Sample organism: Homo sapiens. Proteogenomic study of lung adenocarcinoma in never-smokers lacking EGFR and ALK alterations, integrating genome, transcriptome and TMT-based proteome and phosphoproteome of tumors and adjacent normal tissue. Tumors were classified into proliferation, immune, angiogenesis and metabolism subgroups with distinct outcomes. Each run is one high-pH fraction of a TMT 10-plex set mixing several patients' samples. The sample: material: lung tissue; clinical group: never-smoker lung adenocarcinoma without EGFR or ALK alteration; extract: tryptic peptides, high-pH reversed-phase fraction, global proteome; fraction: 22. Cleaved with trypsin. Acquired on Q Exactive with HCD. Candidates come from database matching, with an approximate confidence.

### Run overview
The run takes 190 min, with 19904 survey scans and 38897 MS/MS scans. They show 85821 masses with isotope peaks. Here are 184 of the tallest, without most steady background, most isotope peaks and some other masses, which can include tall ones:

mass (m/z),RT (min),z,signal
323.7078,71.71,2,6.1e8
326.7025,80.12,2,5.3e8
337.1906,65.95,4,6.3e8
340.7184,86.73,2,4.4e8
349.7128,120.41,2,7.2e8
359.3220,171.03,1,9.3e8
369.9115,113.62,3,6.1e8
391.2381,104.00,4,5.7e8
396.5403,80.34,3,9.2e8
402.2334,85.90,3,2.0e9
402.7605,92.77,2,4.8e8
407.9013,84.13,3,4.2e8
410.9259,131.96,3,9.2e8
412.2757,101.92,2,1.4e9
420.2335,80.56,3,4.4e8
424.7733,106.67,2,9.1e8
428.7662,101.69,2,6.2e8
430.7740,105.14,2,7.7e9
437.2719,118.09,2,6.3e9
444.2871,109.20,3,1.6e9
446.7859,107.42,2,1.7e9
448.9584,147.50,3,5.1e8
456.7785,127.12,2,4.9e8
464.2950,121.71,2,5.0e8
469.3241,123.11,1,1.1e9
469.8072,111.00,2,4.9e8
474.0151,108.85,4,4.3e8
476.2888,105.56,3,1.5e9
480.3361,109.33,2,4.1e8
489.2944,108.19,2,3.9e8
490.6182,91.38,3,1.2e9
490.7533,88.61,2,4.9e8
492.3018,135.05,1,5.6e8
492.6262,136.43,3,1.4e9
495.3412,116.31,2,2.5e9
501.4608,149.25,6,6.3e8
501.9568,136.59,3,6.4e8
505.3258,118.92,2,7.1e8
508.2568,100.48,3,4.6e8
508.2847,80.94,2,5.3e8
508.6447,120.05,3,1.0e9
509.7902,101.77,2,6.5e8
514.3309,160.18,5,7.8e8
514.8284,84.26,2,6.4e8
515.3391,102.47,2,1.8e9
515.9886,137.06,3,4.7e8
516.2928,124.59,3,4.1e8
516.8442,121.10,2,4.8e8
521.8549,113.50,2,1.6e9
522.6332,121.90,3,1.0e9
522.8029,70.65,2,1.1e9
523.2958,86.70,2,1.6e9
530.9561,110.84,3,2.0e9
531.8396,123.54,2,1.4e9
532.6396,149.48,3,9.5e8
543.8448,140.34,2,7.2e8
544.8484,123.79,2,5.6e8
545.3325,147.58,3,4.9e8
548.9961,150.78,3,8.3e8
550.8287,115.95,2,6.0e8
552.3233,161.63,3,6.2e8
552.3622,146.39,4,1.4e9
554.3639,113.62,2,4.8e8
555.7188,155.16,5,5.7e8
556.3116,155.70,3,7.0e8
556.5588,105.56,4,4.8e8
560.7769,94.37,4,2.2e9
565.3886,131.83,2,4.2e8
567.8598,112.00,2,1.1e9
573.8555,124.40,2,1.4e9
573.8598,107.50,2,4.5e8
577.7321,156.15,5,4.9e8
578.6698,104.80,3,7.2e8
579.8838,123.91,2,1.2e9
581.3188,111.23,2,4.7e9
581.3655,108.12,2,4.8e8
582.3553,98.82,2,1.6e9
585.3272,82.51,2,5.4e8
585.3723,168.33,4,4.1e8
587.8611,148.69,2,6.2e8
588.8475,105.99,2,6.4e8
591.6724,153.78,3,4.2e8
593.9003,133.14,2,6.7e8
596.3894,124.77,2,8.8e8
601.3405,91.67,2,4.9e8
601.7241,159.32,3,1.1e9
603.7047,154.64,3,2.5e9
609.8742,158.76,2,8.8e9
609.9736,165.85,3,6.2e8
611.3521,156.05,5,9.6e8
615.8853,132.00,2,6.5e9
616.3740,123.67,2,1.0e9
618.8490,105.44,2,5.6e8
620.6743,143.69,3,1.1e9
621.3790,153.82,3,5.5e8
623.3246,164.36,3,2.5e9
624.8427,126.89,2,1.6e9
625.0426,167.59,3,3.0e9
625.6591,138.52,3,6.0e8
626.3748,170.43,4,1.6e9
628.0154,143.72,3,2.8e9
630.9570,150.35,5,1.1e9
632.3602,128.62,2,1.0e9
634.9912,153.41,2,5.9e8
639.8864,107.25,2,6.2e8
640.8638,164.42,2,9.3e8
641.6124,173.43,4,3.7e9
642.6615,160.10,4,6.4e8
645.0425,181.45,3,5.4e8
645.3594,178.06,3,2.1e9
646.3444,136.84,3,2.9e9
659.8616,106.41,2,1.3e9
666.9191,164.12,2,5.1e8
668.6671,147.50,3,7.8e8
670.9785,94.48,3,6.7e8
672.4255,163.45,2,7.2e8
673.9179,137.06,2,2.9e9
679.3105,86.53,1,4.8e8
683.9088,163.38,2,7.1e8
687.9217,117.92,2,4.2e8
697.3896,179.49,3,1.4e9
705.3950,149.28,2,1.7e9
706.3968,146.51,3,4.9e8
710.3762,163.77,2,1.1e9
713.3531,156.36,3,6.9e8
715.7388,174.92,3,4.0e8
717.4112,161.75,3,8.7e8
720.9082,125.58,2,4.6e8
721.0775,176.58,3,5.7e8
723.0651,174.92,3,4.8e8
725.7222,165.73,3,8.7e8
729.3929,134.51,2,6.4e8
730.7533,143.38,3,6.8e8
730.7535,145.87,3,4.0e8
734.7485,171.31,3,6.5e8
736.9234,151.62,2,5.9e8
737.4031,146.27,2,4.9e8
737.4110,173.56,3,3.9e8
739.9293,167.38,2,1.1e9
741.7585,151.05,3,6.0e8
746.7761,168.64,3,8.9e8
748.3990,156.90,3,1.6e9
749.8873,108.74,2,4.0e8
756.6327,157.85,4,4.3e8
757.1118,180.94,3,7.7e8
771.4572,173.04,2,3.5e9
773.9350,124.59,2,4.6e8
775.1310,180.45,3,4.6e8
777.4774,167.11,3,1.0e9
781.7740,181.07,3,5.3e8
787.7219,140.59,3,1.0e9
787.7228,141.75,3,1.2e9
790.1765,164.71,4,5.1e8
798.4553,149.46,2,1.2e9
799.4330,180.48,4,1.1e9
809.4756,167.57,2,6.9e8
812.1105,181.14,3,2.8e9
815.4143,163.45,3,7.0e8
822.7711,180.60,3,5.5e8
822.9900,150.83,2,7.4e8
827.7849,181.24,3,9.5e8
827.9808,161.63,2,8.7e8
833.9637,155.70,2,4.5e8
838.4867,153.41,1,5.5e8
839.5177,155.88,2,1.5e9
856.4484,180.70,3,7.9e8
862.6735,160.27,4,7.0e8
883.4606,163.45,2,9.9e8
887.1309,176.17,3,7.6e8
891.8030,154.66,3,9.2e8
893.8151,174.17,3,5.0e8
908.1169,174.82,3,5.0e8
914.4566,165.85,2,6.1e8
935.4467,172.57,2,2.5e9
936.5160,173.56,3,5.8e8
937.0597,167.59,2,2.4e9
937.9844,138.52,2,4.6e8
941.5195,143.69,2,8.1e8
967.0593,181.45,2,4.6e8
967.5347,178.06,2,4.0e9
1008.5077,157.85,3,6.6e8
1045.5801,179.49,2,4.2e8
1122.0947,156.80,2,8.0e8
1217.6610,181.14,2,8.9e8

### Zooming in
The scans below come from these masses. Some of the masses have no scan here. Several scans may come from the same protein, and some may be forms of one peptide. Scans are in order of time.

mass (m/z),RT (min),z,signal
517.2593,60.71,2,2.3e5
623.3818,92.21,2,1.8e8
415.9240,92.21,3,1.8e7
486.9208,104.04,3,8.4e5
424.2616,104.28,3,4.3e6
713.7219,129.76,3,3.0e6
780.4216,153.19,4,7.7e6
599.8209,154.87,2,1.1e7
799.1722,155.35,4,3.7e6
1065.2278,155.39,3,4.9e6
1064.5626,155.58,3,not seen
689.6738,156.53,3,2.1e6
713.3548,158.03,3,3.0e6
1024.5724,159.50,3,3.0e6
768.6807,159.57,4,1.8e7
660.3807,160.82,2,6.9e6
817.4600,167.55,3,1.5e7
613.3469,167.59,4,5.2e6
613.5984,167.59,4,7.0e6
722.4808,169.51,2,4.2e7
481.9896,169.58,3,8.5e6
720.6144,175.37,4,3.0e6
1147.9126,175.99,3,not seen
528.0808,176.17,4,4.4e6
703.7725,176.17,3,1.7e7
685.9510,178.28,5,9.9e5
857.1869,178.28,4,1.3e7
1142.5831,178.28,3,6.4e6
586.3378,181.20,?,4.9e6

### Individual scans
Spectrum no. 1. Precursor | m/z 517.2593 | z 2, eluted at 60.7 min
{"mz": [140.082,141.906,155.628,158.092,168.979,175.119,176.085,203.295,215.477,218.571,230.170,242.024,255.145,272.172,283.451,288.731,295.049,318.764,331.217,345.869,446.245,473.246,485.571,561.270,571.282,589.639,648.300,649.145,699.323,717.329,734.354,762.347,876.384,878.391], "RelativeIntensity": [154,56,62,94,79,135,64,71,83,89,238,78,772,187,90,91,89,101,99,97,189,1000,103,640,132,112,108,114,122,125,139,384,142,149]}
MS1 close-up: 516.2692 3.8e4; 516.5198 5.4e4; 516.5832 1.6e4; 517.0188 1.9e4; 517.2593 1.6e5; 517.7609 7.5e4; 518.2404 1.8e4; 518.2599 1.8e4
Likeliest peptide: [TMT6plex]-TDDSNPR
Conf.: 99%
Source protein: WD repeat-containing protein 70 (WDR70, Q9NW82)
Labelled peaks: y1-NH3 = 158.092 | y1 = 175.119 | cleaved tag = 230.170 | y2-NH3 = 255.145 | y2 = 272.172 | b1 = 331.217 | b2 = 446.245 | y4 = 473.246 | b3 = 561.270 | b4 = 648.300 | a5 = 734.354 | b5 = 762.347

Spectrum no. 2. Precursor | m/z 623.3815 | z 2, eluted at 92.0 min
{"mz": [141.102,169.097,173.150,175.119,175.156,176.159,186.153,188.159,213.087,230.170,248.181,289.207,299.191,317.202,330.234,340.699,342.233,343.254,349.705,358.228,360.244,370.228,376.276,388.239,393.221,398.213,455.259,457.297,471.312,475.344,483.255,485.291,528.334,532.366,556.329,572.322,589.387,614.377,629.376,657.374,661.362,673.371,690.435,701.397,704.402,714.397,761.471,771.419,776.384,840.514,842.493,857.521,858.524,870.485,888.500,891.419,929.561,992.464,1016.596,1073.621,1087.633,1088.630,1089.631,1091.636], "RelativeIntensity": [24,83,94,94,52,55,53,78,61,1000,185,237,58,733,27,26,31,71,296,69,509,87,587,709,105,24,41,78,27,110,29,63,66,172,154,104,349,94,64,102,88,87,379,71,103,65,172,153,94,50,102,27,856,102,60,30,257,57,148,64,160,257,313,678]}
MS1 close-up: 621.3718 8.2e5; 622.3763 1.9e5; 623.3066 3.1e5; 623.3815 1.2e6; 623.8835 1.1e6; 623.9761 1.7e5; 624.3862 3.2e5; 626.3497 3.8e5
Likeliest peptide: [TMT6plex]-SAPATGGVK[TMT6plex]
Conf.: 99%
Source protein: Histone H3.1 (H3C1, P68431) (or a close relative)
Labelled peaks: internal AP-CO = 141.102 | internal AP = 169.097 | cleaved tag = 230.170 | a1 = 289.207 | b1 = 317.202 | a2 = 360.244 | b2-H2O = 370.228 | y1 = 376.276 | b2 = 388.239 | a3 = 457.297 | y2 = 475.344 | internal PATGGV = 483.255 | b3 = 485.291 | a4 = 528.334 | y3 = 532.366 | b4 = 556.329 | y4 = 589.387 | precursor-H2O++ = 614.377 | b5 = 657.374 | y5 = 690.435 | b6 = 714.397 | y6 = 761.471 | b7 = 771.419 | y7-H2O = 840.514 | a8 = 842.493 | y7 = 858.524 | b8 = 870.485 | y8 = 929.561

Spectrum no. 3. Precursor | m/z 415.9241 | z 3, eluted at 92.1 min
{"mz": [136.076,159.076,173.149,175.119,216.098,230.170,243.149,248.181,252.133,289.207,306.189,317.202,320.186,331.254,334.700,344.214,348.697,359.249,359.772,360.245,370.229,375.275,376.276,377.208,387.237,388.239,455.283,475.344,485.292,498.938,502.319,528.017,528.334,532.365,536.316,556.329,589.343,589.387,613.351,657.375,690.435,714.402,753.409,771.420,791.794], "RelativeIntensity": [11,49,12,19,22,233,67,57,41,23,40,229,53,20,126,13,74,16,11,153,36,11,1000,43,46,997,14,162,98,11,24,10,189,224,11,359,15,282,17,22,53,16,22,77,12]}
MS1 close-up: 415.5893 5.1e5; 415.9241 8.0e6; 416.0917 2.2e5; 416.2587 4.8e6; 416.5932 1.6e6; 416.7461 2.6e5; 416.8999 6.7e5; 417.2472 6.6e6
The same neutral mass as scan 2, at another charge and at about the same time. The peaks in common include that scan's b5, b6, b7, y1, y2, y3, y4 and y5.
Likeliest peptide: [TMT6plex]-SAPATGGVK[TMT6plex]
Conf.: 99%
Source protein: Histone H3.1 (H3C1, P68431) (or a close relative)
Labelled peaks: internal TG = 159.076 | internal TGG = 216.098 | cleaved tag = 230.170 | a1 = 289.207 | b1 = 317.202 | y1-NH3 = 359.249 | a2 = 360.245 | b2-H2O = 370.229 | y1 = 376.276 | b2 = 388.239 | y2 = 475.344 | b3 = 485.292 | a4 = 528.334 | y3 = 532.365 | b4 = 556.329 | y4 = 589.387 | b5 = 657.375 | y5 = 690.435 | b6 = 714.402 | b7-H2O = 753.409 | b7 = 771.420

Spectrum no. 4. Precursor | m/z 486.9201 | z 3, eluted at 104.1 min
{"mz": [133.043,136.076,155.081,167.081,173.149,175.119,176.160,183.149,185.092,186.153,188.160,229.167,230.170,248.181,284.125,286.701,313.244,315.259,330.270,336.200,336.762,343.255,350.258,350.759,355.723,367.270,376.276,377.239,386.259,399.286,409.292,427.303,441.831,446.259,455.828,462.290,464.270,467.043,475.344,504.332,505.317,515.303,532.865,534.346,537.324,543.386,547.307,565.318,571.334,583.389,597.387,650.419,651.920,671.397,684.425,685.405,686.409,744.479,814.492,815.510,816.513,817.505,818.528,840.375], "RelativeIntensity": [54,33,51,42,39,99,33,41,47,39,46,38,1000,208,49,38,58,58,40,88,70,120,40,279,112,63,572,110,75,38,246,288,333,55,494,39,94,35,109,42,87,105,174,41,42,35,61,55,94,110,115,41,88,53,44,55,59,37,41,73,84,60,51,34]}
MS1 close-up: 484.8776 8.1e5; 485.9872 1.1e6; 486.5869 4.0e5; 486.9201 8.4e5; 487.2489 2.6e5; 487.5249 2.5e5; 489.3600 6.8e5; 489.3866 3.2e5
Likeliest peptide: [TMT6plex]-FSTC[Carbamidomethyl]DNQK[TMT6plex] as its M+1 isotope
Conf.: 98%
Source protein: TGF-beta receptor type-2 (TGFBR2, P37173)
Labelled peaks: immonium C(cam) = 133.043 | cleaved tag = 230.170 | y1 = 376.276 | b1 = 377.239 | b2-H2O = 446.259 | b2 = 464.270 | y2 = 504.332 | a3 = 537.324 | b3-H2O = 547.307 | b3 = 565.318 | b5 = 840.375

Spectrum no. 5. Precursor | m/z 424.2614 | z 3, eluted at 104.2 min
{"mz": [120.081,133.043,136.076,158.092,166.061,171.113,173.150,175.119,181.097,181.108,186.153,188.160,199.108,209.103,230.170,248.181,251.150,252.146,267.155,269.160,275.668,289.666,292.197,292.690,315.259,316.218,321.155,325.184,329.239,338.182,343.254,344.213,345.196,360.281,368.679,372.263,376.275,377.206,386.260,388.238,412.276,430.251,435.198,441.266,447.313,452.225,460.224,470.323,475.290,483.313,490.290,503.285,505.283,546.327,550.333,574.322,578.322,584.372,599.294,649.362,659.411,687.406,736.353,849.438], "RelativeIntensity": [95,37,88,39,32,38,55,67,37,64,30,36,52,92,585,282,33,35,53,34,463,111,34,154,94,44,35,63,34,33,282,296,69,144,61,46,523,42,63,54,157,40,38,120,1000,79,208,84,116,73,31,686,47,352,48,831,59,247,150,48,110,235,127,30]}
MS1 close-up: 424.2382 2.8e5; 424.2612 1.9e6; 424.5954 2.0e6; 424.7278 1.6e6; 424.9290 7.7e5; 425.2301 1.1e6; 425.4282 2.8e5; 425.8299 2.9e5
Likeliest peptide: [TMT6plex]-LC[Carbamidomethyl]AIHAK[TMT6plex]
Conf.: 98%
Source protein: Histone H3.1 (H3C1, P68431) (or a close relative)
Labelled peaks: immonium C(cam) = 133.043 | internal HA-CO = 181.108 | internal HA = 209.103 | cleaved tag = 230.170 | internal IH = 251.150 | y3++ = 292.690 | a1 = 315.259 | b1 = 343.254 | y1 = 376.275 | y2 = 447.313 | a2 = 475.290 | b2 = 503.285 | a3 = 546.327 | b3 = 574.322 | y3 = 584.372 | a4 = 659.411 | b4 = 687.406

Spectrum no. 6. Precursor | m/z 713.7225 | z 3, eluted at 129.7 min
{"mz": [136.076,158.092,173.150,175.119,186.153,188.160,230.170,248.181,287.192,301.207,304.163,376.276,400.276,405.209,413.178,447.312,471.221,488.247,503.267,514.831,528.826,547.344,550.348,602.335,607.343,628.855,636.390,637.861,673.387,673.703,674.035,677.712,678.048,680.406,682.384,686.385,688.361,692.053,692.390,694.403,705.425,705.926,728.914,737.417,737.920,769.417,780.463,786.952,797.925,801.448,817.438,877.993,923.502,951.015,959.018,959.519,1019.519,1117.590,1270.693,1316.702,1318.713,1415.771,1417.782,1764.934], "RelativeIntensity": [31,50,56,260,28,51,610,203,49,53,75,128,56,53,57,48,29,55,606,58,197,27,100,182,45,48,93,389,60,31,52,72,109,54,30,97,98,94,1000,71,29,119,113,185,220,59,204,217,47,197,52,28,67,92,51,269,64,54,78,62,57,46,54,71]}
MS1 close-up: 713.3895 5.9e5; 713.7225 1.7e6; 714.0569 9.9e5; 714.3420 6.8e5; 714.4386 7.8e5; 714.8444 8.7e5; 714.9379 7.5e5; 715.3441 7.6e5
Likeliest peptide: [TMT6plex]-GTDVPK[TMT6plex]W[Dioxidation]ISIM[Oxidation]TER
Conf.: 90%
Source protein: Annexin A2 (ANXA2, P07355) (or a close relative)
Labelled peaks: y1-NH3 = 158.092 | y1 = 175.119 | cleaved tag = 230.170 | b1 = 287.192 | y2 = 304.163 | y3 = 405.209 | y4-CH4SO = 488.247 | b3 = 503.267 | b6++ = 528.826 | b4 = 602.335 | b7-H2O++ = 628.855 | b7++ = 637.861 | internal PK[TMT6plex]W[Dioxidation] = 673.387 | y6-CH4SO = 688.361 | precursor-CH4SO+++ = 692.390 | b8++ = 694.403 | b9-H2O++ = 728.914 | y10-CH4SO++ = 737.417 | b9++ = 737.920 | y10++ = 769.417 | y7-CH4SO = 801.448 | y8-CH4SO = 1019.519

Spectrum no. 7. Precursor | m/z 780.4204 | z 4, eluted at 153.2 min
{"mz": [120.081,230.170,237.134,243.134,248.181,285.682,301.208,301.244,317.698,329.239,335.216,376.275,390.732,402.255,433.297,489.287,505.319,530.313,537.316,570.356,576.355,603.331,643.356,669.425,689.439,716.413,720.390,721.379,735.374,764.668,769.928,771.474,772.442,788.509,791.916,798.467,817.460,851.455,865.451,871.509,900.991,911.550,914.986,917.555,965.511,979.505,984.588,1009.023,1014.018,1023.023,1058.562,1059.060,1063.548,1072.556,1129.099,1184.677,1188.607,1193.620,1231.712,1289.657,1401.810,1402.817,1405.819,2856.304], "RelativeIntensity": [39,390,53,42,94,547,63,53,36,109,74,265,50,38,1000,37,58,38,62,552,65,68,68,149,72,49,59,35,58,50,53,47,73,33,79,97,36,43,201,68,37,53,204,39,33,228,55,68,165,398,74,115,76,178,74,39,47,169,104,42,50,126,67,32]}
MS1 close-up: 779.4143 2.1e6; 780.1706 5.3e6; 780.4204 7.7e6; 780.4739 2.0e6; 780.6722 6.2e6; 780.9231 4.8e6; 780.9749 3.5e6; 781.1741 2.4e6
Likeliest peptide: [TMT6plex]-ATSNLTQENM[Oxidation]PTLFVESVLEVHGK[TMT6plex]
Conf.: 99%
Source protein: Cullin-2 (CUL2, Q13617)
Labelled peaks: immonium F = 120.081 | cleaved tag = 230.170 | internal VH = 237.134 | internal LE = 243.134 | y3++ = 285.682 | b1 = 301.208 | y4++ = 335.216 | y1 = 376.275 | y5-H2O++ = 390.732 | b2 = 402.255 | y2 = 433.297 | b3 = 489.287 | y3 = 570.356 | b4 = 603.331 | y4 = 669.425 | b5 = 716.413 | y5 = 798.467 | b6 = 817.460 | y6 = 911.550 | b9 = 1188.607 | y19-NH3++ = 1193.620
Probable second peptide in the scan: [TMT6plex]-VSGGLEVLAEK[TMT6plex], charge 2, m/z 780.47; its peaks: y2 = 505.319 | b4 = 530.313 | y3 = 576.355 | y4 = 689.439 | b6 = 772.442 | y5 = 788.509 | b7 = 871.509 | y6 = 917.555 | b8 = 984.588 | b10 = 1184.677 | y10 = 1231.712

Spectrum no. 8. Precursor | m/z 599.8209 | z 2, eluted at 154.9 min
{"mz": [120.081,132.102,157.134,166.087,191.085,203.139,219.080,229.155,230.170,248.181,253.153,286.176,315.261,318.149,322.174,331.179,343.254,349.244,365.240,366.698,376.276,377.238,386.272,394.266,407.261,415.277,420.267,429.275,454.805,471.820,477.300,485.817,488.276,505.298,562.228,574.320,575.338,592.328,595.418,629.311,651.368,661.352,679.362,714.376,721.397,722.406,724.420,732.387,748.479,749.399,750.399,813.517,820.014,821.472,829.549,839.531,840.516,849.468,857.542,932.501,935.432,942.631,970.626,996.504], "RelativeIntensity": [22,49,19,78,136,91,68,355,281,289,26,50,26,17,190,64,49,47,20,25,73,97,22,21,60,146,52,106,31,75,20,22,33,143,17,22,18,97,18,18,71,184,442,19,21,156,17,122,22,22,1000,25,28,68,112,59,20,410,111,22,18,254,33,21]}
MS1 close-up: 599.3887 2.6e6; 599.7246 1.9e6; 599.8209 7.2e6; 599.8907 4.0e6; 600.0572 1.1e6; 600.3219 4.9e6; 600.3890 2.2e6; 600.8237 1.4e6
Likeliest peptide: [TMT6plex]-FQSSAVM[Oxidation]AL
Conf.: 99%
Source protein: Histone H3.1 (H3C1, P68431) (or a close relative)
Labelled peaks: immonium F = 120.081 | y1 = 132.102 | internal M[Oxidation]A-CO = 191.085 | y2 = 203.139 | internal M[Oxidation]A = 219.080 | cleaved tag = 230.170 | y3-CH4SO = 286.176 | internal AVM[Oxidation] = 318.149 | a1 = 349.244 | b1 = 377.238 | a2 = 477.300 | b2-NH3 = 488.276 | b2 = 505.298 | b3-H2O = 574.320 | b3 = 592.328 | a4 = 651.368 | b4-H2O = 661.352 | b4 = 679.362 | a5 = 722.406 | b5-H2O = 732.387 | b5 = 750.399 | a6 = 821.472 | b6 = 849.468 | b7-CH4SO = 932.501 | b7 = 996.504

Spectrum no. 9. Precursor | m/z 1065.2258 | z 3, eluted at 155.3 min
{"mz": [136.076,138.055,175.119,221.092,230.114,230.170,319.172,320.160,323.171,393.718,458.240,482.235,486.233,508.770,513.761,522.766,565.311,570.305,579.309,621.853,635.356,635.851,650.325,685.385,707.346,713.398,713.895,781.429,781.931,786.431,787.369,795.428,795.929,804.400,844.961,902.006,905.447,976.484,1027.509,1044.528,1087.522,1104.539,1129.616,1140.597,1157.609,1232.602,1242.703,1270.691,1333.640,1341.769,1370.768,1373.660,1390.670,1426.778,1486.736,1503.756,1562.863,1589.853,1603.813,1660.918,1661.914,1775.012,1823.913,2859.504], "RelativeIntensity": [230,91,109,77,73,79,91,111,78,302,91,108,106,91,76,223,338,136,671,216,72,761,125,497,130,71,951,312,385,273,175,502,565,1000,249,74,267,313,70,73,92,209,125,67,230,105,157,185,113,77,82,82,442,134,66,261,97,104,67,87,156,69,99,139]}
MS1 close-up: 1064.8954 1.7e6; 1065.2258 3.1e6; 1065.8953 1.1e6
Likeliest peptide: [TMT6plex]-GERVDGNSLIVGYVIGTQQATPGPAYSGR as its M+2 isotope
Conf.: 99%
Source protein: Cell adhesion molecule CEACAM6 (CEACAM6, P40199)
Labelled peaks: immonium Y = 136.076 | y1 = 175.119 | internal GY = 221.092 | internal TQ = 230.114 | cleaved tag = 230.170 | y3 = 319.172 | internal VGY = 320.160 | internal PGPA = 323.171 | b5++ = 393.718 | y4 = 482.235 | internal PGPAY = 486.233 | b8-H2O++ = 513.761 | b8++ = 522.766 | b9-H2O++ = 570.305 | b9++ = 579.309 | b10++ = 635.851 | y6 = 650.325 | b11++ = 685.385 | y7 = 707.346 | b12++ = 713.895 | b5 = 786.431 | y8-NH3 = 787.369 | b13++ = 795.428 | b13++ isotope = 795.929 | y8 = 804.400 | b14++ = 844.961 | y9 = 905.447 | y10 = 976.484 | b8-NH3 = 1027.509 | b8 = 1044.528 | y11-NH3 = 1087.522 | y11 = 1104.539 | a9 = 1129.616 | b9 = 1157.609 | y12 = 1232.602 | a10 = 1242.703 | b10 = 1270.691 | y13 = 1333.640 | y14 = 1390.670 | b12 = 1426.778 | y15-NH3 = 1486.736 | y15 = 1503.756 | b13 = 1589.853

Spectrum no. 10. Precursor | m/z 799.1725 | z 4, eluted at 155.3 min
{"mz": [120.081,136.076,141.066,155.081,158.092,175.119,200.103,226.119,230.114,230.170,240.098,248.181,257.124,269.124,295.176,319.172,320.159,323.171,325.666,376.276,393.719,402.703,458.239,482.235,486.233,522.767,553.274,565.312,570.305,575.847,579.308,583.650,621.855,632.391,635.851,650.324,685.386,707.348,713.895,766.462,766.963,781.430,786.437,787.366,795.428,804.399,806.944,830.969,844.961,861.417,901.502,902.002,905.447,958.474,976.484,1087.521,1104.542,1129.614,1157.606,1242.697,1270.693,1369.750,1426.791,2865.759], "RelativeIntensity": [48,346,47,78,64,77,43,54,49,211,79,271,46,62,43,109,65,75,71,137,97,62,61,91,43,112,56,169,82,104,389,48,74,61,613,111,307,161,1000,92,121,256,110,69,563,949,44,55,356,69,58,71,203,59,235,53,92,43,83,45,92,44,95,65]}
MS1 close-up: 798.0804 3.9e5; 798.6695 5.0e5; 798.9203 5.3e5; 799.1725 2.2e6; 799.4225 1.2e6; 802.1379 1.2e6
Likeliest peptide: [TMT6plex]-GERVDGNSLIVGYVIGTQQATPGPAYSGR as its M+2 isotope
Conf.: 98%
Source protein: Cell adhesion molecule CEACAM6 (CEACAM6, P40199)
Labelled peaks: immonium Y = 136.076 | internal PG = 155.081 | y1-NH3 = 158.092 | y1 = 175.119 | internal QA = 200.103 | internal GPA = 226.119 | internal TQ = 230.114 | cleaved tag = 230.170 | internal QQ = 257.124 | y3 = 319.172 | internal VGY = 320.159 | internal PGPA = 323.171 | y6++ = 325.666 | b5++ = 393.719 | y8++ = 402.703 | y4 = 482.235 | internal PGPAY = 486.233 | b8++ = 522.767 | y5 = 553.274 | b9-H2O++ = 570.305 | b9++ = 579.308 | b10++ = 635.851 | y6 = 650.324 | b11++ = 685.386 | y7 = 707.348 | b12++ = 713.895 | b5 = 786.437 | y8-NH3 = 787.366 | b13++ = 795.428 | y8 = 804.399 | b14++ = 844.961 | b15++ = 901.502 | b15++ isotope = 902.002 | y9 = 905.447 | y10-H2O = 958.474 | y10 = 976.484 | y11-NH3 = 1087.521 | y11 = 1104.542 | a9 = 1129.614 | b9 = 1157.606 | a10 = 1242.697 | b10 = 1270.693 | b12 = 1426.791

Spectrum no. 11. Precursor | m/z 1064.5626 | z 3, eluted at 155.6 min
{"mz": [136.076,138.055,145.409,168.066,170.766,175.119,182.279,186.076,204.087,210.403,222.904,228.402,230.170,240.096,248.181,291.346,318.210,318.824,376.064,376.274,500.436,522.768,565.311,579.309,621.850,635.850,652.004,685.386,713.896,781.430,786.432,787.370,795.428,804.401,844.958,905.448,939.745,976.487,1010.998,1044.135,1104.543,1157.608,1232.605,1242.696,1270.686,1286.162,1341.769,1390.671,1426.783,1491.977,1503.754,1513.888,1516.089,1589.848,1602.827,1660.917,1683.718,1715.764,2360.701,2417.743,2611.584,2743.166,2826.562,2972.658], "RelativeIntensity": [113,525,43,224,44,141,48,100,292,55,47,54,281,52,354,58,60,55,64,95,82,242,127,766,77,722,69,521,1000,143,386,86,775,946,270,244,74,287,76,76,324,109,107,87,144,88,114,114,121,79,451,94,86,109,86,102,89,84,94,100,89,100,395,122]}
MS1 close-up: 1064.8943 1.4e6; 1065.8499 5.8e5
Likeliest peptide: [TMT6plex]-GERVDGNSLIVGYVIGTQQATPGPAYSGR
Conf.: 99%
Source protein: Cell adhesion molecule CEACAM6 (CEACAM6, P40199)
Labelled peaks: immonium Y = 136.076 | y1 = 175.119 | cleaved tag = 230.170 | b8++ = 522.768 | b9++ = 579.309 | b10++ = 635.850 | b11++ = 685.386 | b12++ = 713.896 | b5 = 786.432 | y8-NH3 = 787.370 | b13++ = 795.428 | y8 = 804.401 | b14++ = 844.958 | y9 = 905.448 | y10 = 976.487 | y11 = 1104.543 | b9 = 1157.608 | y12 = 1232.605 | a10 = 1242.696 | b10 = 1270.686 | y14 = 1390.671 | b12 = 1426.783 | y15 = 1503.754 | b13 = 1589.848 | y16 = 1602.827

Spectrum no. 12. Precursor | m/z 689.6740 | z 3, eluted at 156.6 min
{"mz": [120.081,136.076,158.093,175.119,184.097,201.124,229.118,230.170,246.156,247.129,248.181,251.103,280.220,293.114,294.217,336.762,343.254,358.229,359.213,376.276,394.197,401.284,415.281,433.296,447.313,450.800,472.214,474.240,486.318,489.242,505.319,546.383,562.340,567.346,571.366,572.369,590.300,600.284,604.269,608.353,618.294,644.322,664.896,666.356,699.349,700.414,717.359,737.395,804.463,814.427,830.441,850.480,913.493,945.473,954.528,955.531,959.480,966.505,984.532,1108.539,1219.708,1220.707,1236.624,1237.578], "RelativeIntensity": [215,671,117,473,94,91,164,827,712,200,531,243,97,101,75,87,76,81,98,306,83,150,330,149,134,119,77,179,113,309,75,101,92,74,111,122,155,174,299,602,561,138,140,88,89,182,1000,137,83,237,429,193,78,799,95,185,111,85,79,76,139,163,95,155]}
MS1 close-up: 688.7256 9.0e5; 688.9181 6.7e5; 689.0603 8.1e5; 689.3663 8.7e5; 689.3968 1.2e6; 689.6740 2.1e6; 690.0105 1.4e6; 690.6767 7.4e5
Likeliest peptide: [TMT6plex]-EDGSVIDYELIDQDAR
Conf.: 99%
Source protein: Annexin A2 (ANXA2, P07355)
Labelled peaks: immonium Y = 136.076 | y1-NH3 = 158.093 | y1 = 175.119 | internal ID-CO = 201.124 | internal ID = 229.118 | cleaved tag = 230.170 | y2 = 246.156 | internal YE = 293.114 | b1 = 359.213 | y4-NH3 = 472.214 | b2 = 474.240 | y4 = 489.242 | a4 = 590.300 | b4-H2O = 600.284 | y5 = 604.269 | b4 = 618.294 | b5-H2O = 699.349 | b5 = 717.359 | b6 = 830.441 | b7 = 945.473 | y8 = 959.480 | b8 = 1108.539 | b9 = 1237.578

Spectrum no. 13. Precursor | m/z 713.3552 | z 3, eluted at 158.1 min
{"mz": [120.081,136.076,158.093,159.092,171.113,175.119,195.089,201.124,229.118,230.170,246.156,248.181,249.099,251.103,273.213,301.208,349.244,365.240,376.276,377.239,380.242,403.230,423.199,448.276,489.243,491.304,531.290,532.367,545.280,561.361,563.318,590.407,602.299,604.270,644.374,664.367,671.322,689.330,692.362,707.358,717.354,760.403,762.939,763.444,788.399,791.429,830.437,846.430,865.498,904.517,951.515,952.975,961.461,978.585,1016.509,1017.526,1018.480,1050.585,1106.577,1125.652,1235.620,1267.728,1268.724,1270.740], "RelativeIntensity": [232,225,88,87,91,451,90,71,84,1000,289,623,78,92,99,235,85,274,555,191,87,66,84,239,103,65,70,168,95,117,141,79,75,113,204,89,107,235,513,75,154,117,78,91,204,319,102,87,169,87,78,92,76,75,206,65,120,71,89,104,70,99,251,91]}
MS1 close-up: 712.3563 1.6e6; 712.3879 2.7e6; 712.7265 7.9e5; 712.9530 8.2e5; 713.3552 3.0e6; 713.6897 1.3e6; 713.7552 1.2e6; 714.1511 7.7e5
Compared with scan 12, this peptide measures about 71.04 Da heavier. Recurring here: scan 12's y1, y2, y4 and y5. Moved by the same mass: scan 12's b2 to 545.280 (b3 here), b4 to 689.330 (b5 here), b5 to 788.399 (b6 here), b7 to 1016.509 (b8 here).
Likeliest peptide: [TMT6plex]-AEDGSVIDYELIDQDAR
Conf.: 99%
Source protein: Annexin A2 (ANXA2, P07355)
Labelled peaks: immonium Y = 136.076 | y1-NH3 = 158.093 | y1 = 175.119 | cleaved tag = 230.170 | y2 = 246.156 | a1 = 273.213 | b1 = 301.208 | y4 = 489.243 | b3 = 545.280 | b4 = 602.299 | y5 = 604.270 | b5-H2O = 671.322 | b5 = 689.330 | y6 = 717.354 | a6 = 760.403 | b6 = 788.399 | y7 = 830.437 | b8 = 1016.509

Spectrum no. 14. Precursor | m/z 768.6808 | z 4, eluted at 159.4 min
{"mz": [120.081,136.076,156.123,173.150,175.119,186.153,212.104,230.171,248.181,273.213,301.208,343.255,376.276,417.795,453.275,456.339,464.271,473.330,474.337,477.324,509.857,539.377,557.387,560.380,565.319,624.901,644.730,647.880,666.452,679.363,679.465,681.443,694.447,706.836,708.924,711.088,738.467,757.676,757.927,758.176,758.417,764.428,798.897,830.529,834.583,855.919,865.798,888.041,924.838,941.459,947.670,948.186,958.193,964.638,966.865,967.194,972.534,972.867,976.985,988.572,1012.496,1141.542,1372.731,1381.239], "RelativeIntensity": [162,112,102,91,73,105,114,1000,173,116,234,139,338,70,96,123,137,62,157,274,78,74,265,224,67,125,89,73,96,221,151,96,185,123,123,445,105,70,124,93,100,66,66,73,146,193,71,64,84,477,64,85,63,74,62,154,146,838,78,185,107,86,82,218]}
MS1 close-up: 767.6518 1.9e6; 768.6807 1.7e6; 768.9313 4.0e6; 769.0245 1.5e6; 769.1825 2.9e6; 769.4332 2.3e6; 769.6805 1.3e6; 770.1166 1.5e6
Likeliest peptide: [TMT6plex]-AYTNFDAERDALNIETAIK[TMT6plex]TK[TMT6plex]
Conf.: 99%
Source protein: Annexin A2 (ANXA2, P07355) (or a close relative)
Labelled peaks: immonium F = 120.081 | immonium Y = 136.076 | cleaved tag = 230.171 | a1 = 273.213 | b1 = 301.208 | y1 = 376.276 | y3++ = 417.795 | b2 = 464.271 | y4++ = 474.337 | y2 = 477.324 | y5++ = 509.857 | y6++ = 560.380 | b3 = 565.319 | y7++ = 624.901 | b4 = 679.363 | y8++ = 681.443 | b10++ = 706.836 | y15+++ = 711.088 | y9++ = 738.467 | precursor-NH3++++ = 764.428 | b12++ = 798.897 | y11++ = 830.529 | y3 = 834.583 | b13++ = 855.919 | b19+++ = 865.798 | y12++ = 888.041 | b6 = 941.459 | y4 = 947.670 | b15++ = 976.985 | b7 = 1012.496 | b8 = 1141.542

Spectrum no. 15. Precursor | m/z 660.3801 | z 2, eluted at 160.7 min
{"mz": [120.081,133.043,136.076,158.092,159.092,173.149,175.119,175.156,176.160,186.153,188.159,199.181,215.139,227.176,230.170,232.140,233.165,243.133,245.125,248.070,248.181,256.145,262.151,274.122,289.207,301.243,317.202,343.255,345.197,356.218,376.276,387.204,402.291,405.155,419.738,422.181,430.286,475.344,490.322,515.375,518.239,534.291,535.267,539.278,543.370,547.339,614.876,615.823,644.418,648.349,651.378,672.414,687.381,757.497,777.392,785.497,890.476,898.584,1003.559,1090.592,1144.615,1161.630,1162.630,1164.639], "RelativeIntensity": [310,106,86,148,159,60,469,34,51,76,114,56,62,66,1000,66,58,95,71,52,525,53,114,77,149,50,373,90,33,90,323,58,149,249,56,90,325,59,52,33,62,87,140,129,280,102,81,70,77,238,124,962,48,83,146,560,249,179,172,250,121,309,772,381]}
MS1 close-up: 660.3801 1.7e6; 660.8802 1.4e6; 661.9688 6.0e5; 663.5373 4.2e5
Likeliest peptide: [TMT6plex]-SLIEIIC[Carbamidomethyl]SR
Conf.: 99%
Source protein: Annexin A2 (ANXA2, P07355) (or a close relative)
Labelled peaks: immonium C(cam) = 133.043 | y1-NH3 = 158.092 | y1 = 175.119 | internal LI-CO = 199.181 | internal IE-CO = 215.139 | internal LI = 227.176 | cleaved tag = 230.170 | internal IE = 243.133 | y2-NH3 = 245.125 | internal C[Carbamidomethyl]S = 248.070 | y2 = 262.151 | internal IC[Carbamidomethyl] = 274.122 | a1 = 289.207 | b1 = 317.202 | internal LIE = 356.218 | internal IIC[Carbamidomethyl] = 387.204 | a2 = 402.291 | y3-NH3 = 405.155 | y3 = 422.181 | b2 = 430.286 | a3 = 515.375 | y4-NH3 = 518.239 | y4 = 535.267 | b3 = 543.370 | a4 = 644.418 | y5 = 648.349 | precursor-H2O++ = 651.378 | b4 = 672.414 | a5 = 757.497 | y6 = 777.392 | b5 = 785.497 | y7 = 890.476 | b6 = 898.584 | y8 = 1003.559

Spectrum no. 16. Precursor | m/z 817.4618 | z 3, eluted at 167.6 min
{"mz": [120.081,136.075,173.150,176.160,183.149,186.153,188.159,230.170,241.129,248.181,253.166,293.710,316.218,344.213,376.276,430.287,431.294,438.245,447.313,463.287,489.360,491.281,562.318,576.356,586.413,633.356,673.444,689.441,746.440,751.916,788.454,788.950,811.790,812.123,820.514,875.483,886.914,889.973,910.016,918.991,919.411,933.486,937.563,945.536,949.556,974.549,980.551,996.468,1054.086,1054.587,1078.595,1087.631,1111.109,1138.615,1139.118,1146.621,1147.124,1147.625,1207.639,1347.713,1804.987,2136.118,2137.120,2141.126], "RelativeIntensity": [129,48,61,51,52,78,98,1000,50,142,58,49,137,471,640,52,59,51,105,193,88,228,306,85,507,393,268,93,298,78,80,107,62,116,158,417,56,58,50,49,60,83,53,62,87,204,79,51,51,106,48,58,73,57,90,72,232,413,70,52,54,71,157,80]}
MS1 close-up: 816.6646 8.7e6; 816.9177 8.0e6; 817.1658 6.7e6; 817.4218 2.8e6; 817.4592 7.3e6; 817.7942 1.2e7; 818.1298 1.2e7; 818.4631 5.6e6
Likeliest peptide: [TMT6plex]-NFAALEVLREEEFSPLK[TMT6plex]
Conf.: 99%
Source protein: UDP-N-acetylhexosamine pyrophosphorylase-like protein 1 (UAP1L1, Q3KQV9)
Labelled peaks: immonium F = 120.081 | cleaved tag = 230.170 | y3++ = 293.710 | a1 = 316.218 | b1 = 344.213 | y1 = 376.276 | a2 = 463.287 | y2 = 489.360 | b2 = 491.281 | b3 = 562.318 | y3 = 586.413 | b4 = 633.356 | y4 = 673.444 | b5 = 746.440 | y11++ = 788.454 | y11++ isotope = 788.950 | precursor-NH3+++ = 811.790 | precursor-NH3+++ isotope = 812.123 | y5 = 820.514 | b6 = 875.483 | y6 = 949.556 | b7 = 974.549 | y15++ = 980.551 | y16++ = 1054.086 | y16++ isotope = 1054.587 | y7 = 1078.595 | b8 = 1087.631 | y8 = 1207.639

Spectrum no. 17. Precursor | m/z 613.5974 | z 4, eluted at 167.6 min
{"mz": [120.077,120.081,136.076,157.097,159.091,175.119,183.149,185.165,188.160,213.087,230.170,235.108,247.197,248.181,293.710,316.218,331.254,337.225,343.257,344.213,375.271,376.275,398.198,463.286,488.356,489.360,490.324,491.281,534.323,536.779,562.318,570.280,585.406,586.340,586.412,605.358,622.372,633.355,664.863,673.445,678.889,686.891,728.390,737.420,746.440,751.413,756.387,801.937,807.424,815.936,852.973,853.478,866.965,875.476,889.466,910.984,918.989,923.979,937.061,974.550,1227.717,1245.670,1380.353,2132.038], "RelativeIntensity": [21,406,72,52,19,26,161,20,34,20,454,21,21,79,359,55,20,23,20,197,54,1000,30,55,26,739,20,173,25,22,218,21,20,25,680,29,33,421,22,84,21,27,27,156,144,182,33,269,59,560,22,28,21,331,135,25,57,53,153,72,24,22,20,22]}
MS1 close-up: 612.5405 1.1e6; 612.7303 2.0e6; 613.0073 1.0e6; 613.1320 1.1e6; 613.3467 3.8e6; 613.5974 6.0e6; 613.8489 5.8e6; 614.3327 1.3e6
Likeliest peptide: [TMT6plex]-NFAALEVLREEEFSPLK[TMT6plex] as its M+1 isotope
Conf.: 99%
Source protein: UDP-N-acetylhexosamine pyrophosphorylase-like protein 1 (UAP1L1, Q3KQV9)
Labelled peaks: immonium F = 120.081 | cleaved tag = 230.170 | internal FS = 235.108 | y3++ = 293.710 | a1 = 316.218 | y4++ = 337.225 | b1 = 344.213 | y1 = 376.275 | a2 = 463.286 | y2 = 489.360 | b2 = 491.281 | a3 = 534.323 | b3 = 562.318 | y3 = 586.412 | a4 = 605.358 | b9++ = 622.372 | b4 = 633.355 | y4 = 673.445 | b10++ = 686.891 | b5 = 746.440 | b11++ = 751.413 | b12-NH3++ = 807.424 | b12++ = 815.936 | y12++ = 852.973 | y12++ isotope = 853.478 | b6 = 875.476 | b13++ = 889.466 | b14-H2O++ = 923.979 | b7 = 974.550

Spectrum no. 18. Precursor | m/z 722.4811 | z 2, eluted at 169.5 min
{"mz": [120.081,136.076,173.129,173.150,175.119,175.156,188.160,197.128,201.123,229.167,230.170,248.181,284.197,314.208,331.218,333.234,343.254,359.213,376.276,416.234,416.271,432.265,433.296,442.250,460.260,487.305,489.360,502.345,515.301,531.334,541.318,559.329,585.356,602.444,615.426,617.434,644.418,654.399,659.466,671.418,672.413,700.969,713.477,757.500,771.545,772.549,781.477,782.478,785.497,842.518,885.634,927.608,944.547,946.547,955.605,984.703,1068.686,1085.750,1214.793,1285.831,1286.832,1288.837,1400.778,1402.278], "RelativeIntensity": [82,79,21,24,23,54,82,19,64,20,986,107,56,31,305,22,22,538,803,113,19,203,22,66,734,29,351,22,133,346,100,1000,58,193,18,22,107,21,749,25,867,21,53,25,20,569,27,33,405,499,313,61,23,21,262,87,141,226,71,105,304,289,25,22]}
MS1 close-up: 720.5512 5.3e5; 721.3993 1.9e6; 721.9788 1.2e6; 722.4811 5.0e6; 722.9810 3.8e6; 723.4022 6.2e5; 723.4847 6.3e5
Likeliest peptide: [TMT6plex]-ETVILGLLK[TMT6plex]
Conf.: 99%
Source protein: Annexin A2 (ANXA2, P07355) (or a close relative)
Labelled peaks: internal TV-CO = 173.129 | internal TV = 201.123 | cleaved tag = 230.170 | internal ILG = 284.197 | internal TVI = 314.208 | a1 = 331.218 | b1 = 359.213 | y1 = 376.276 | a2 = 432.265 | b2-H2O = 442.250 | b2 = 460.260 | y2 = 489.360 | a3 = 531.334 | b3-H2O = 541.318 | b3 = 559.329 | y3 = 602.444 | a4 = 644.418 | b4-H2O = 654.399 | y4 = 659.466 | b4 = 672.413 | precursor-H2O++ = 713.477 | a5 = 757.500 | y5 = 772.549 | b5 = 785.497 | b6 = 842.518 | y6 = 885.634 | a7 = 927.608 | b7 = 955.605 | y7 = 984.703 | b8 = 1068.686 | y8 = 1085.750

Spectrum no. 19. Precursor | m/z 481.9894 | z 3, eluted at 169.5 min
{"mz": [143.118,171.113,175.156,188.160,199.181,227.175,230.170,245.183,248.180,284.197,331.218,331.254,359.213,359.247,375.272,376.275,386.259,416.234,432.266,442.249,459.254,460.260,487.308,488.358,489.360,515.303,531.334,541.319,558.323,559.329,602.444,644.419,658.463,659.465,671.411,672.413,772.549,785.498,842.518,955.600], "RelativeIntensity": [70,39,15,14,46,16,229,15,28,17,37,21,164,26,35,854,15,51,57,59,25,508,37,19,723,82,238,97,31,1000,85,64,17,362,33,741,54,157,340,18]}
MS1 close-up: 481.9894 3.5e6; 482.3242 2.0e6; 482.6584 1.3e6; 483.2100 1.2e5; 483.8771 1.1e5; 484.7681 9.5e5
The same neutral mass as scan 18, in a different charge state and at about the same time. The peaks in common include scan 18's b5, b6, b7, y1, y2, y3, y4 and y5.
Likeliest peptide: [TMT6plex]-ETVILGLLK[TMT6plex]
Conf.: 99%
Source protein: Annexin A2 (ANXA2, P07355) (or a close relative)
Labelled peaks: internal LG-CO = 143.118 | internal LG = 171.113 | internal IL-CO = 199.181 | internal IL = 227.175 | cleaved tag = 230.170 | y2++ = 245.183 | internal ILG = 284.197 | a1 = 331.218 | b1 = 359.213 | y1-NH3 = 359.247 | y1 = 376.275 | a2 = 432.266 | b2-H2O = 442.249 | b2 = 460.260 | y2 = 489.360 | a3 = 531.334 | b3-H2O = 541.319 | b3 = 559.329 | y3 = 602.444 | a4 = 644.419 | y4 = 659.465 | b4 = 672.413 | y5 = 772.549 | b5 = 785.498 | b6 = 842.518 | b7 = 955.600

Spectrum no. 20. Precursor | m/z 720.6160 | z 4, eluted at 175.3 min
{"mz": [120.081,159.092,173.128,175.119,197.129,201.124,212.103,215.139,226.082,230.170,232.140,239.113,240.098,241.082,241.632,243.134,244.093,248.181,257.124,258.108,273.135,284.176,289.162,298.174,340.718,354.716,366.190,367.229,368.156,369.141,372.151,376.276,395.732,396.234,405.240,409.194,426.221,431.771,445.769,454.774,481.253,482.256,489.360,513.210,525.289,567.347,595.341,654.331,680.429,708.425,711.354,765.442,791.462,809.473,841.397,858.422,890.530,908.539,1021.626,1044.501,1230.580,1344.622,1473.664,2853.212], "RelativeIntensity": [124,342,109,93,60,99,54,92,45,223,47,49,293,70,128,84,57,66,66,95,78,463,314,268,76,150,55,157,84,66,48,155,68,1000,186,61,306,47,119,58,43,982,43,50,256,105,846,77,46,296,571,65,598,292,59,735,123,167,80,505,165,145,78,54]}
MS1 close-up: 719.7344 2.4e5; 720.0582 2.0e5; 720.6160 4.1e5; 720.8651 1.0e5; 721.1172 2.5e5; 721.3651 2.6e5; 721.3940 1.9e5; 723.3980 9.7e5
Likeliest peptide: [TMT6plex]-HDIITVLEQQENWWFGEVHGGR
Conf.: 99%
Source protein: Intersectin-2 (ITSN2, Q9NZM3)
Labelled peaks: immonium F = 120.081 | immonium W = 159.092 | internal TV-CO = 173.128 | y1 = 175.119 | internal IT-H2O = 197.129 | internal TV = 201.124 | internal IT = 215.139 | internal EN-H2O = 226.082 | cleaved tag = 230.170 | y2 = 232.140 | internal EQ-H2O = 240.098 | b2++ = 241.632 | internal LE = 243.134 | internal EN = 244.093 | internal QQ = 257.124 | internal EQ = 258.108 | y3 = 289.162 | b3++ = 298.174 | b4++ = 354.716 | b1 = 367.229 | internal QEN = 372.151 | b5-H2O++ = 396.234 | b5++ = 405.240 | y4-NH3 = 409.194 | y4 = 426.221 | b6-H2O++ = 445.769 | b6++ = 454.774 | b2 = 482.256 | y5 = 525.289 | a3 = 567.347 | b3 = 595.341 | y6 = 654.331 | a4 = 680.429 | b4 = 708.425 | y7 = 711.354 | b5-H2O = 791.462 | b5 = 809.473 | y8-NH3 = 841.397 | y8 = 858.422 | b6-H2O = 890.530 | b6 = 908.539 | b7 = 1021.626 | y9 = 1044.501 | y10 = 1230.580 | y11 = 1344.622 | y12 = 1473.664

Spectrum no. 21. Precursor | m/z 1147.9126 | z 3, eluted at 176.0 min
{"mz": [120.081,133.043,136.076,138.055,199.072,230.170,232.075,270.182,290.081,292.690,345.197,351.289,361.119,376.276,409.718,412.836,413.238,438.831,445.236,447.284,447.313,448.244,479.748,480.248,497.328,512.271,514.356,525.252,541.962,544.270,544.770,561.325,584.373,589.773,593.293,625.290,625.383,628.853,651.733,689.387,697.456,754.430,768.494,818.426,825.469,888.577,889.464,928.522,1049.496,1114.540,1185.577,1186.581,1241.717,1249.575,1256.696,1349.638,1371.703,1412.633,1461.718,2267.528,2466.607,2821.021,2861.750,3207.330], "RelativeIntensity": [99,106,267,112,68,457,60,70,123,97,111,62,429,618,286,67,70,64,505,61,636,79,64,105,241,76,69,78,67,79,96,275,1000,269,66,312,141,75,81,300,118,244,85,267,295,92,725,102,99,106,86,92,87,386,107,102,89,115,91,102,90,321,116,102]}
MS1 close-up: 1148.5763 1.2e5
Relative to scan 5, this peptide measures about 2170.95 Da heavier. The peaks in common include that scan's y1, y2, y3 and y3++.
Likeliest peptide: [TMT6plex]-M[Oxidation]ALQEAC[Carbamidomethyl]EAYLVGLFEDTNLC[Carbamidomethyl]AIHAK[TMT6plex]
Conf.: 99%
Source protein: Histone H3.1 (H3C1, P68431)
Labelled peaks: immonium F = 120.081 | immonium C(cam) = 133.043 | immonium Y = 136.076 | cleaved tag = 230.170 | internal AC[Carbamidomethyl] = 232.075 | internal LVG = 270.182 | internal C[Carbamidomethyl]E = 290.081 | y3++ = 292.690 | internal EAC[Carbamidomethyl] = 361.119 | y1 = 376.276 | y2 = 447.313 | b2 = 448.244 | b3-CH4SO = 497.328 | b3 = 561.325 | y3 = 584.373 | b4-CH4SO = 625.383 | y9++ = 628.853 | b4 = 689.387 | y4 = 697.456 | b5-CH4SO = 754.430 | y5 = 768.494 | b5 = 818.426 | b6-CH4SO = 825.469 | b6 = 889.464 | y6 = 928.522 | b7 = 1049.496 | b8-CH4SO = 1114.540 | b9-CH4SO = 1185.577 | b9-CH4SO isotope = 1186.581 | b9 = 1249.575 | y9 = 1256.696 | b10 = 1412.633 | b11-CH4SO = 1461.718

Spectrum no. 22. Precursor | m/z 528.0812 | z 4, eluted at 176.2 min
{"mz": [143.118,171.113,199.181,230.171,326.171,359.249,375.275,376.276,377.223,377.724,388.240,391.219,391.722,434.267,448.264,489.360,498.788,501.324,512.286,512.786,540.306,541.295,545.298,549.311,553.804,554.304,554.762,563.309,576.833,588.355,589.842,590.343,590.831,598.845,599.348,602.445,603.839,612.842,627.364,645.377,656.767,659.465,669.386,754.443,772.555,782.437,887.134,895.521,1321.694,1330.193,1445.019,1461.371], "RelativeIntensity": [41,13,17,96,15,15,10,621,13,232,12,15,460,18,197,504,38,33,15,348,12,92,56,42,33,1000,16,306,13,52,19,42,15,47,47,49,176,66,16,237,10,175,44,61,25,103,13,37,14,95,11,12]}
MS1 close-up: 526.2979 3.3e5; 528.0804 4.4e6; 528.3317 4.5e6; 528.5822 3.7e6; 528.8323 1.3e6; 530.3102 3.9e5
Relative to scan 18, the neutral mass is about 665.35 Da heavier. Recurring here: scan 18's y1, y2, y3, y4 and y5.
Likeliest peptide: [TMT6plex]-SALSGHLETVILGLLK[TMT6plex]
Conf.: 99%
Source protein: Annexin A2 (ANXA2, P07355) (or a close relative)
Labelled peaks: internal LG-CO = 143.118 | internal LG = 171.113 | cleaved tag = 230.171 | y1-NH3 = 359.249 | y1 = 376.276 | b2 = 388.240 | b6++ = 391.722 | b7++ = 448.264 | y2 = 489.360 | b3 = 501.324 | b8++ = 512.786 | b9-H2O++ = 554.304 | b9++ = 563.309 | b4 = 588.355 | y3 = 602.445 | b10-H2O++ = 603.839 | b10++ = 612.842 | b5-H2O = 627.364 | b5 = 645.377 | y4 = 659.465 | b11++ = 669.386 | b13++ = 754.443 | y5 = 772.555 | b6 = 782.437 | b7 = 895.521

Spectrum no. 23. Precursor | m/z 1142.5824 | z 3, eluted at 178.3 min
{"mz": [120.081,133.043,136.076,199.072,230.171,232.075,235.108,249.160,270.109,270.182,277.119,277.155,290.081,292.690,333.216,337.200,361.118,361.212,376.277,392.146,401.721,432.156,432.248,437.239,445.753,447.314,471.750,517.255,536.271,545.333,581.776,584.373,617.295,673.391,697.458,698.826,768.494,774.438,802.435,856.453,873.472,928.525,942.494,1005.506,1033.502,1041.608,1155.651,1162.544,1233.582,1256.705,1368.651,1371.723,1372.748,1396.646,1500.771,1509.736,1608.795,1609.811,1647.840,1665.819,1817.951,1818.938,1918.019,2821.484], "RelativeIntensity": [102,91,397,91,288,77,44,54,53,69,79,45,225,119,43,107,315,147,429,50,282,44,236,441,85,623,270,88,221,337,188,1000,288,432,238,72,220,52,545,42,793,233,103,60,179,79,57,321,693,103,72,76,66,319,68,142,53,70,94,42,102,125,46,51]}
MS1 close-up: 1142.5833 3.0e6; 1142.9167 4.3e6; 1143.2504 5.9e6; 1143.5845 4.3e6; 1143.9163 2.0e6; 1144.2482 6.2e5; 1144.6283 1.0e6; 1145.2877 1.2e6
Relative to scan 21, the neutral mass is about 15.99 Da lighter. The peaks in common include scan 21's y1, y2, y3, y3++, y4, y5, y6 and y9. Moved by the same mass: that scan's b2 to 432.248, b3 to 545.333, b4 to 673.391, b5 to 802.435, b6 to 873.472.
Likeliest peptide: [TMT6plex]-MALQEAC[Carbamidomethyl]EAYLVGLFEDTNLC[Carbamidomethyl]AIHAK[TMT6plex]
Conf.: 99%
Source protein: Histone H3.1 (H3C1, P68431)
Labelled peaks: immonium F = 120.081 | immonium C(cam) = 133.043 | immonium Y = 136.076 | cleaved tag = 230.171 | internal AC[Carbamidomethyl] = 232.075 | internal AY = 235.108 | internal YL-CO = 249.160 | internal LVG = 270.182 | internal FE = 277.119 | internal YL = 277.155 | internal C[Carbamidomethyl]E = 290.081 | y3++ = 292.690 | a1 = 333.216 | internal EAC[Carbamidomethyl] = 361.118 | b1 = 361.212 | y1 = 376.277 | internal FED = 392.146 | internal AC[Carbamidomethyl]EA = 432.156 | b2 = 432.248 | y2 = 447.314 | b3 = 545.333 | y3 = 584.373 | b4 = 673.391 | y4 = 697.458 | y5 = 768.494 | a5 = 774.438 | b5 = 802.435 | b6-NH3 = 856.453 | b6 = 873.472 | y6 = 928.525 | a7 = 1005.506 | b7 = 1033.502 | y7 = 1041.608 | y8 = 1155.651 | b8 = 1162.544 | b9 = 1233.582 | y9 = 1256.705 | a10 = 1368.651 | y10 = 1371.723 | b10 = 1396.646 | y11 = 1500.771 | b11 = 1509.736 | b12 = 1608.795 | b12 isotope = 1609.811 | y12 = 1647.840 | b13 = 1665.819 | y14 = 1817.951

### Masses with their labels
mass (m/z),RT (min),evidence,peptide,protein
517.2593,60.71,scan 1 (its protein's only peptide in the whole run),[TMT6plex]-TDDSNPR,WDR70 (rests on one peptide)
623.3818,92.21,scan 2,[TMT6plex]-SAPATGGVK[TMT6plex],H3C1 (or a close relative)
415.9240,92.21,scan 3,[TMT6plex]-SAPATGGVK[TMT6plex],H3C1 (or a close relative)
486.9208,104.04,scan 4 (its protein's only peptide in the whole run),[TMT6plex]-FSTC[Carbamidomethyl]DNQK[TMT6plex] as its M+1 isotope,TGFBR2 (rests on one peptide)
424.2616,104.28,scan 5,[TMT6plex]-LC[Carbamidomethyl]AIHAK[TMT6plex],H3C1 (or a close relative)
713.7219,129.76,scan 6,[TMT6plex]-GTDVPK[TMT6plex]W[Dioxidation]ISIM[Oxidation]TER,ANXA2 (or a close relative)
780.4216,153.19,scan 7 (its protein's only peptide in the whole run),[TMT6plex]-ATSNLTQENM[Oxidation]PTLFVESVLEVHGK[TMT6plex],CUL2 (rests on one peptide)
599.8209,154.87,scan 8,[TMT6plex]-FQSSAVM[Oxidation]AL,H3C1 (or a close relative)
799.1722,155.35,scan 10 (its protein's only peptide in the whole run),[TMT6plex]-GERVDGNSLIVGYVIGTQQATPGPAYSGR as its M+2 isotope,CEACAM6 (rests on one peptide)
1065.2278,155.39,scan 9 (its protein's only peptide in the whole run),[TMT6plex]-GERVDGNSLIVGYVIGTQQATPGPAYSGR as its M+2 isotope,CEACAM6 (rests on one peptide)
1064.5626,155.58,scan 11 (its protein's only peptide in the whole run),[TMT6plex]-GERVDGNSLIVGYVIGTQQATPGPAYSGR,CEACAM6 (rests on one peptide)
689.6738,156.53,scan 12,[TMT6plex]-EDGSVIDYELIDQDAR,ANXA2
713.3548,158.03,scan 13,[TMT6plex]-AEDGSVIDYELIDQDAR,ANXA2
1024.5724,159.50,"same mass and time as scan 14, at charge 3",[TMT6plex]-AYTNFDAERDALNIETAIK[TMT6plex]TK[TMT6plex],ANXA2 (or a close relative)
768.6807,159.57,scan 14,[TMT6plex]-AYTNFDAERDALNIETAIK[TMT6plex]TK[TMT6plex],ANXA2 (or a close relative)
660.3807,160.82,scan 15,[TMT6plex]-SLIEIIC[Carbamidomethyl]SR,ANXA2 (or a close relative)
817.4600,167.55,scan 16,[TMT6plex]-NFAALEVLREEEFSPLK[TMT6plex],UAP1L1
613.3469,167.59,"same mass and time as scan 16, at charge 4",[TMT6plex]-NFAALEVLREEEFSPLK[TMT6plex],UAP1L1
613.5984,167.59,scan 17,[TMT6plex]-NFAALEVLREEEFSPLK[TMT6plex] as its M+1 isotope,UAP1L1
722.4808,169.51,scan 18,[TMT6plex]-ETVILGLLK[TMT6plex],ANXA2 (or a close relative)
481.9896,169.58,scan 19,[TMT6plex]-ETVILGLLK[TMT6plex],ANXA2 (or a close relative)
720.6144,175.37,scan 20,[TMT6plex]-HDIITVLEQQENWWFGEVHGGR,ITSN2
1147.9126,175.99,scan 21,[TMT6plex]-M[Oxidation]ALQEAC[Carbamidomethyl]EAYLVGLFEDTNLC[Carbamidomethyl]AIHAK[TMT6plex],H3C1
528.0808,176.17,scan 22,[TMT6plex]-SALSGHLETVILGLLK[TMT6plex],ANXA2 (or a close relative)
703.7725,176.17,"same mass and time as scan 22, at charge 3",[TMT6plex]-SALSGHLETVILGLLK[TMT6plex],ANXA2 (or a close relative)
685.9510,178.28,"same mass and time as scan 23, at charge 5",[TMT6plex]-MALQEAC[Carbamidomethyl]EAYLVGLFEDTNLC[Carbamidomethyl]AIHAK[TMT6plex],H3C1
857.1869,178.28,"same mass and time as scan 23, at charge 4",[TMT6plex]-MALQEAC[Carbamidomethyl]EAYLVGLFEDTNLC[Carbamidomethyl]AIHAK[TMT6plex],H3C1
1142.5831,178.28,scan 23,[TMT6plex]-MALQEAC[Carbamidomethyl]EAYLVGLFEDTNLC[Carbamidomethyl]AIHAK[TMT6plex],H3C1
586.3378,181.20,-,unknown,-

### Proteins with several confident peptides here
- Scans 2, 3, 5, 8, 21 and 23: 4 peptides of Histone H3.1 (H3C1, P68431). These scans cover residues 29-37 and 85-116 of its 136 residues. 3 of the peptides could also come from a close relative.
- Scans 6, 12, 13, 14, 15, 18, 19 and 22: 7 peptides of Annexin A2 (ANXA2, P07355). These scans cover residues 29-49, 89-104, 127-135, 180-196 and 207-220 of its 339 residues. 5 of the peptides could also come from a close relative.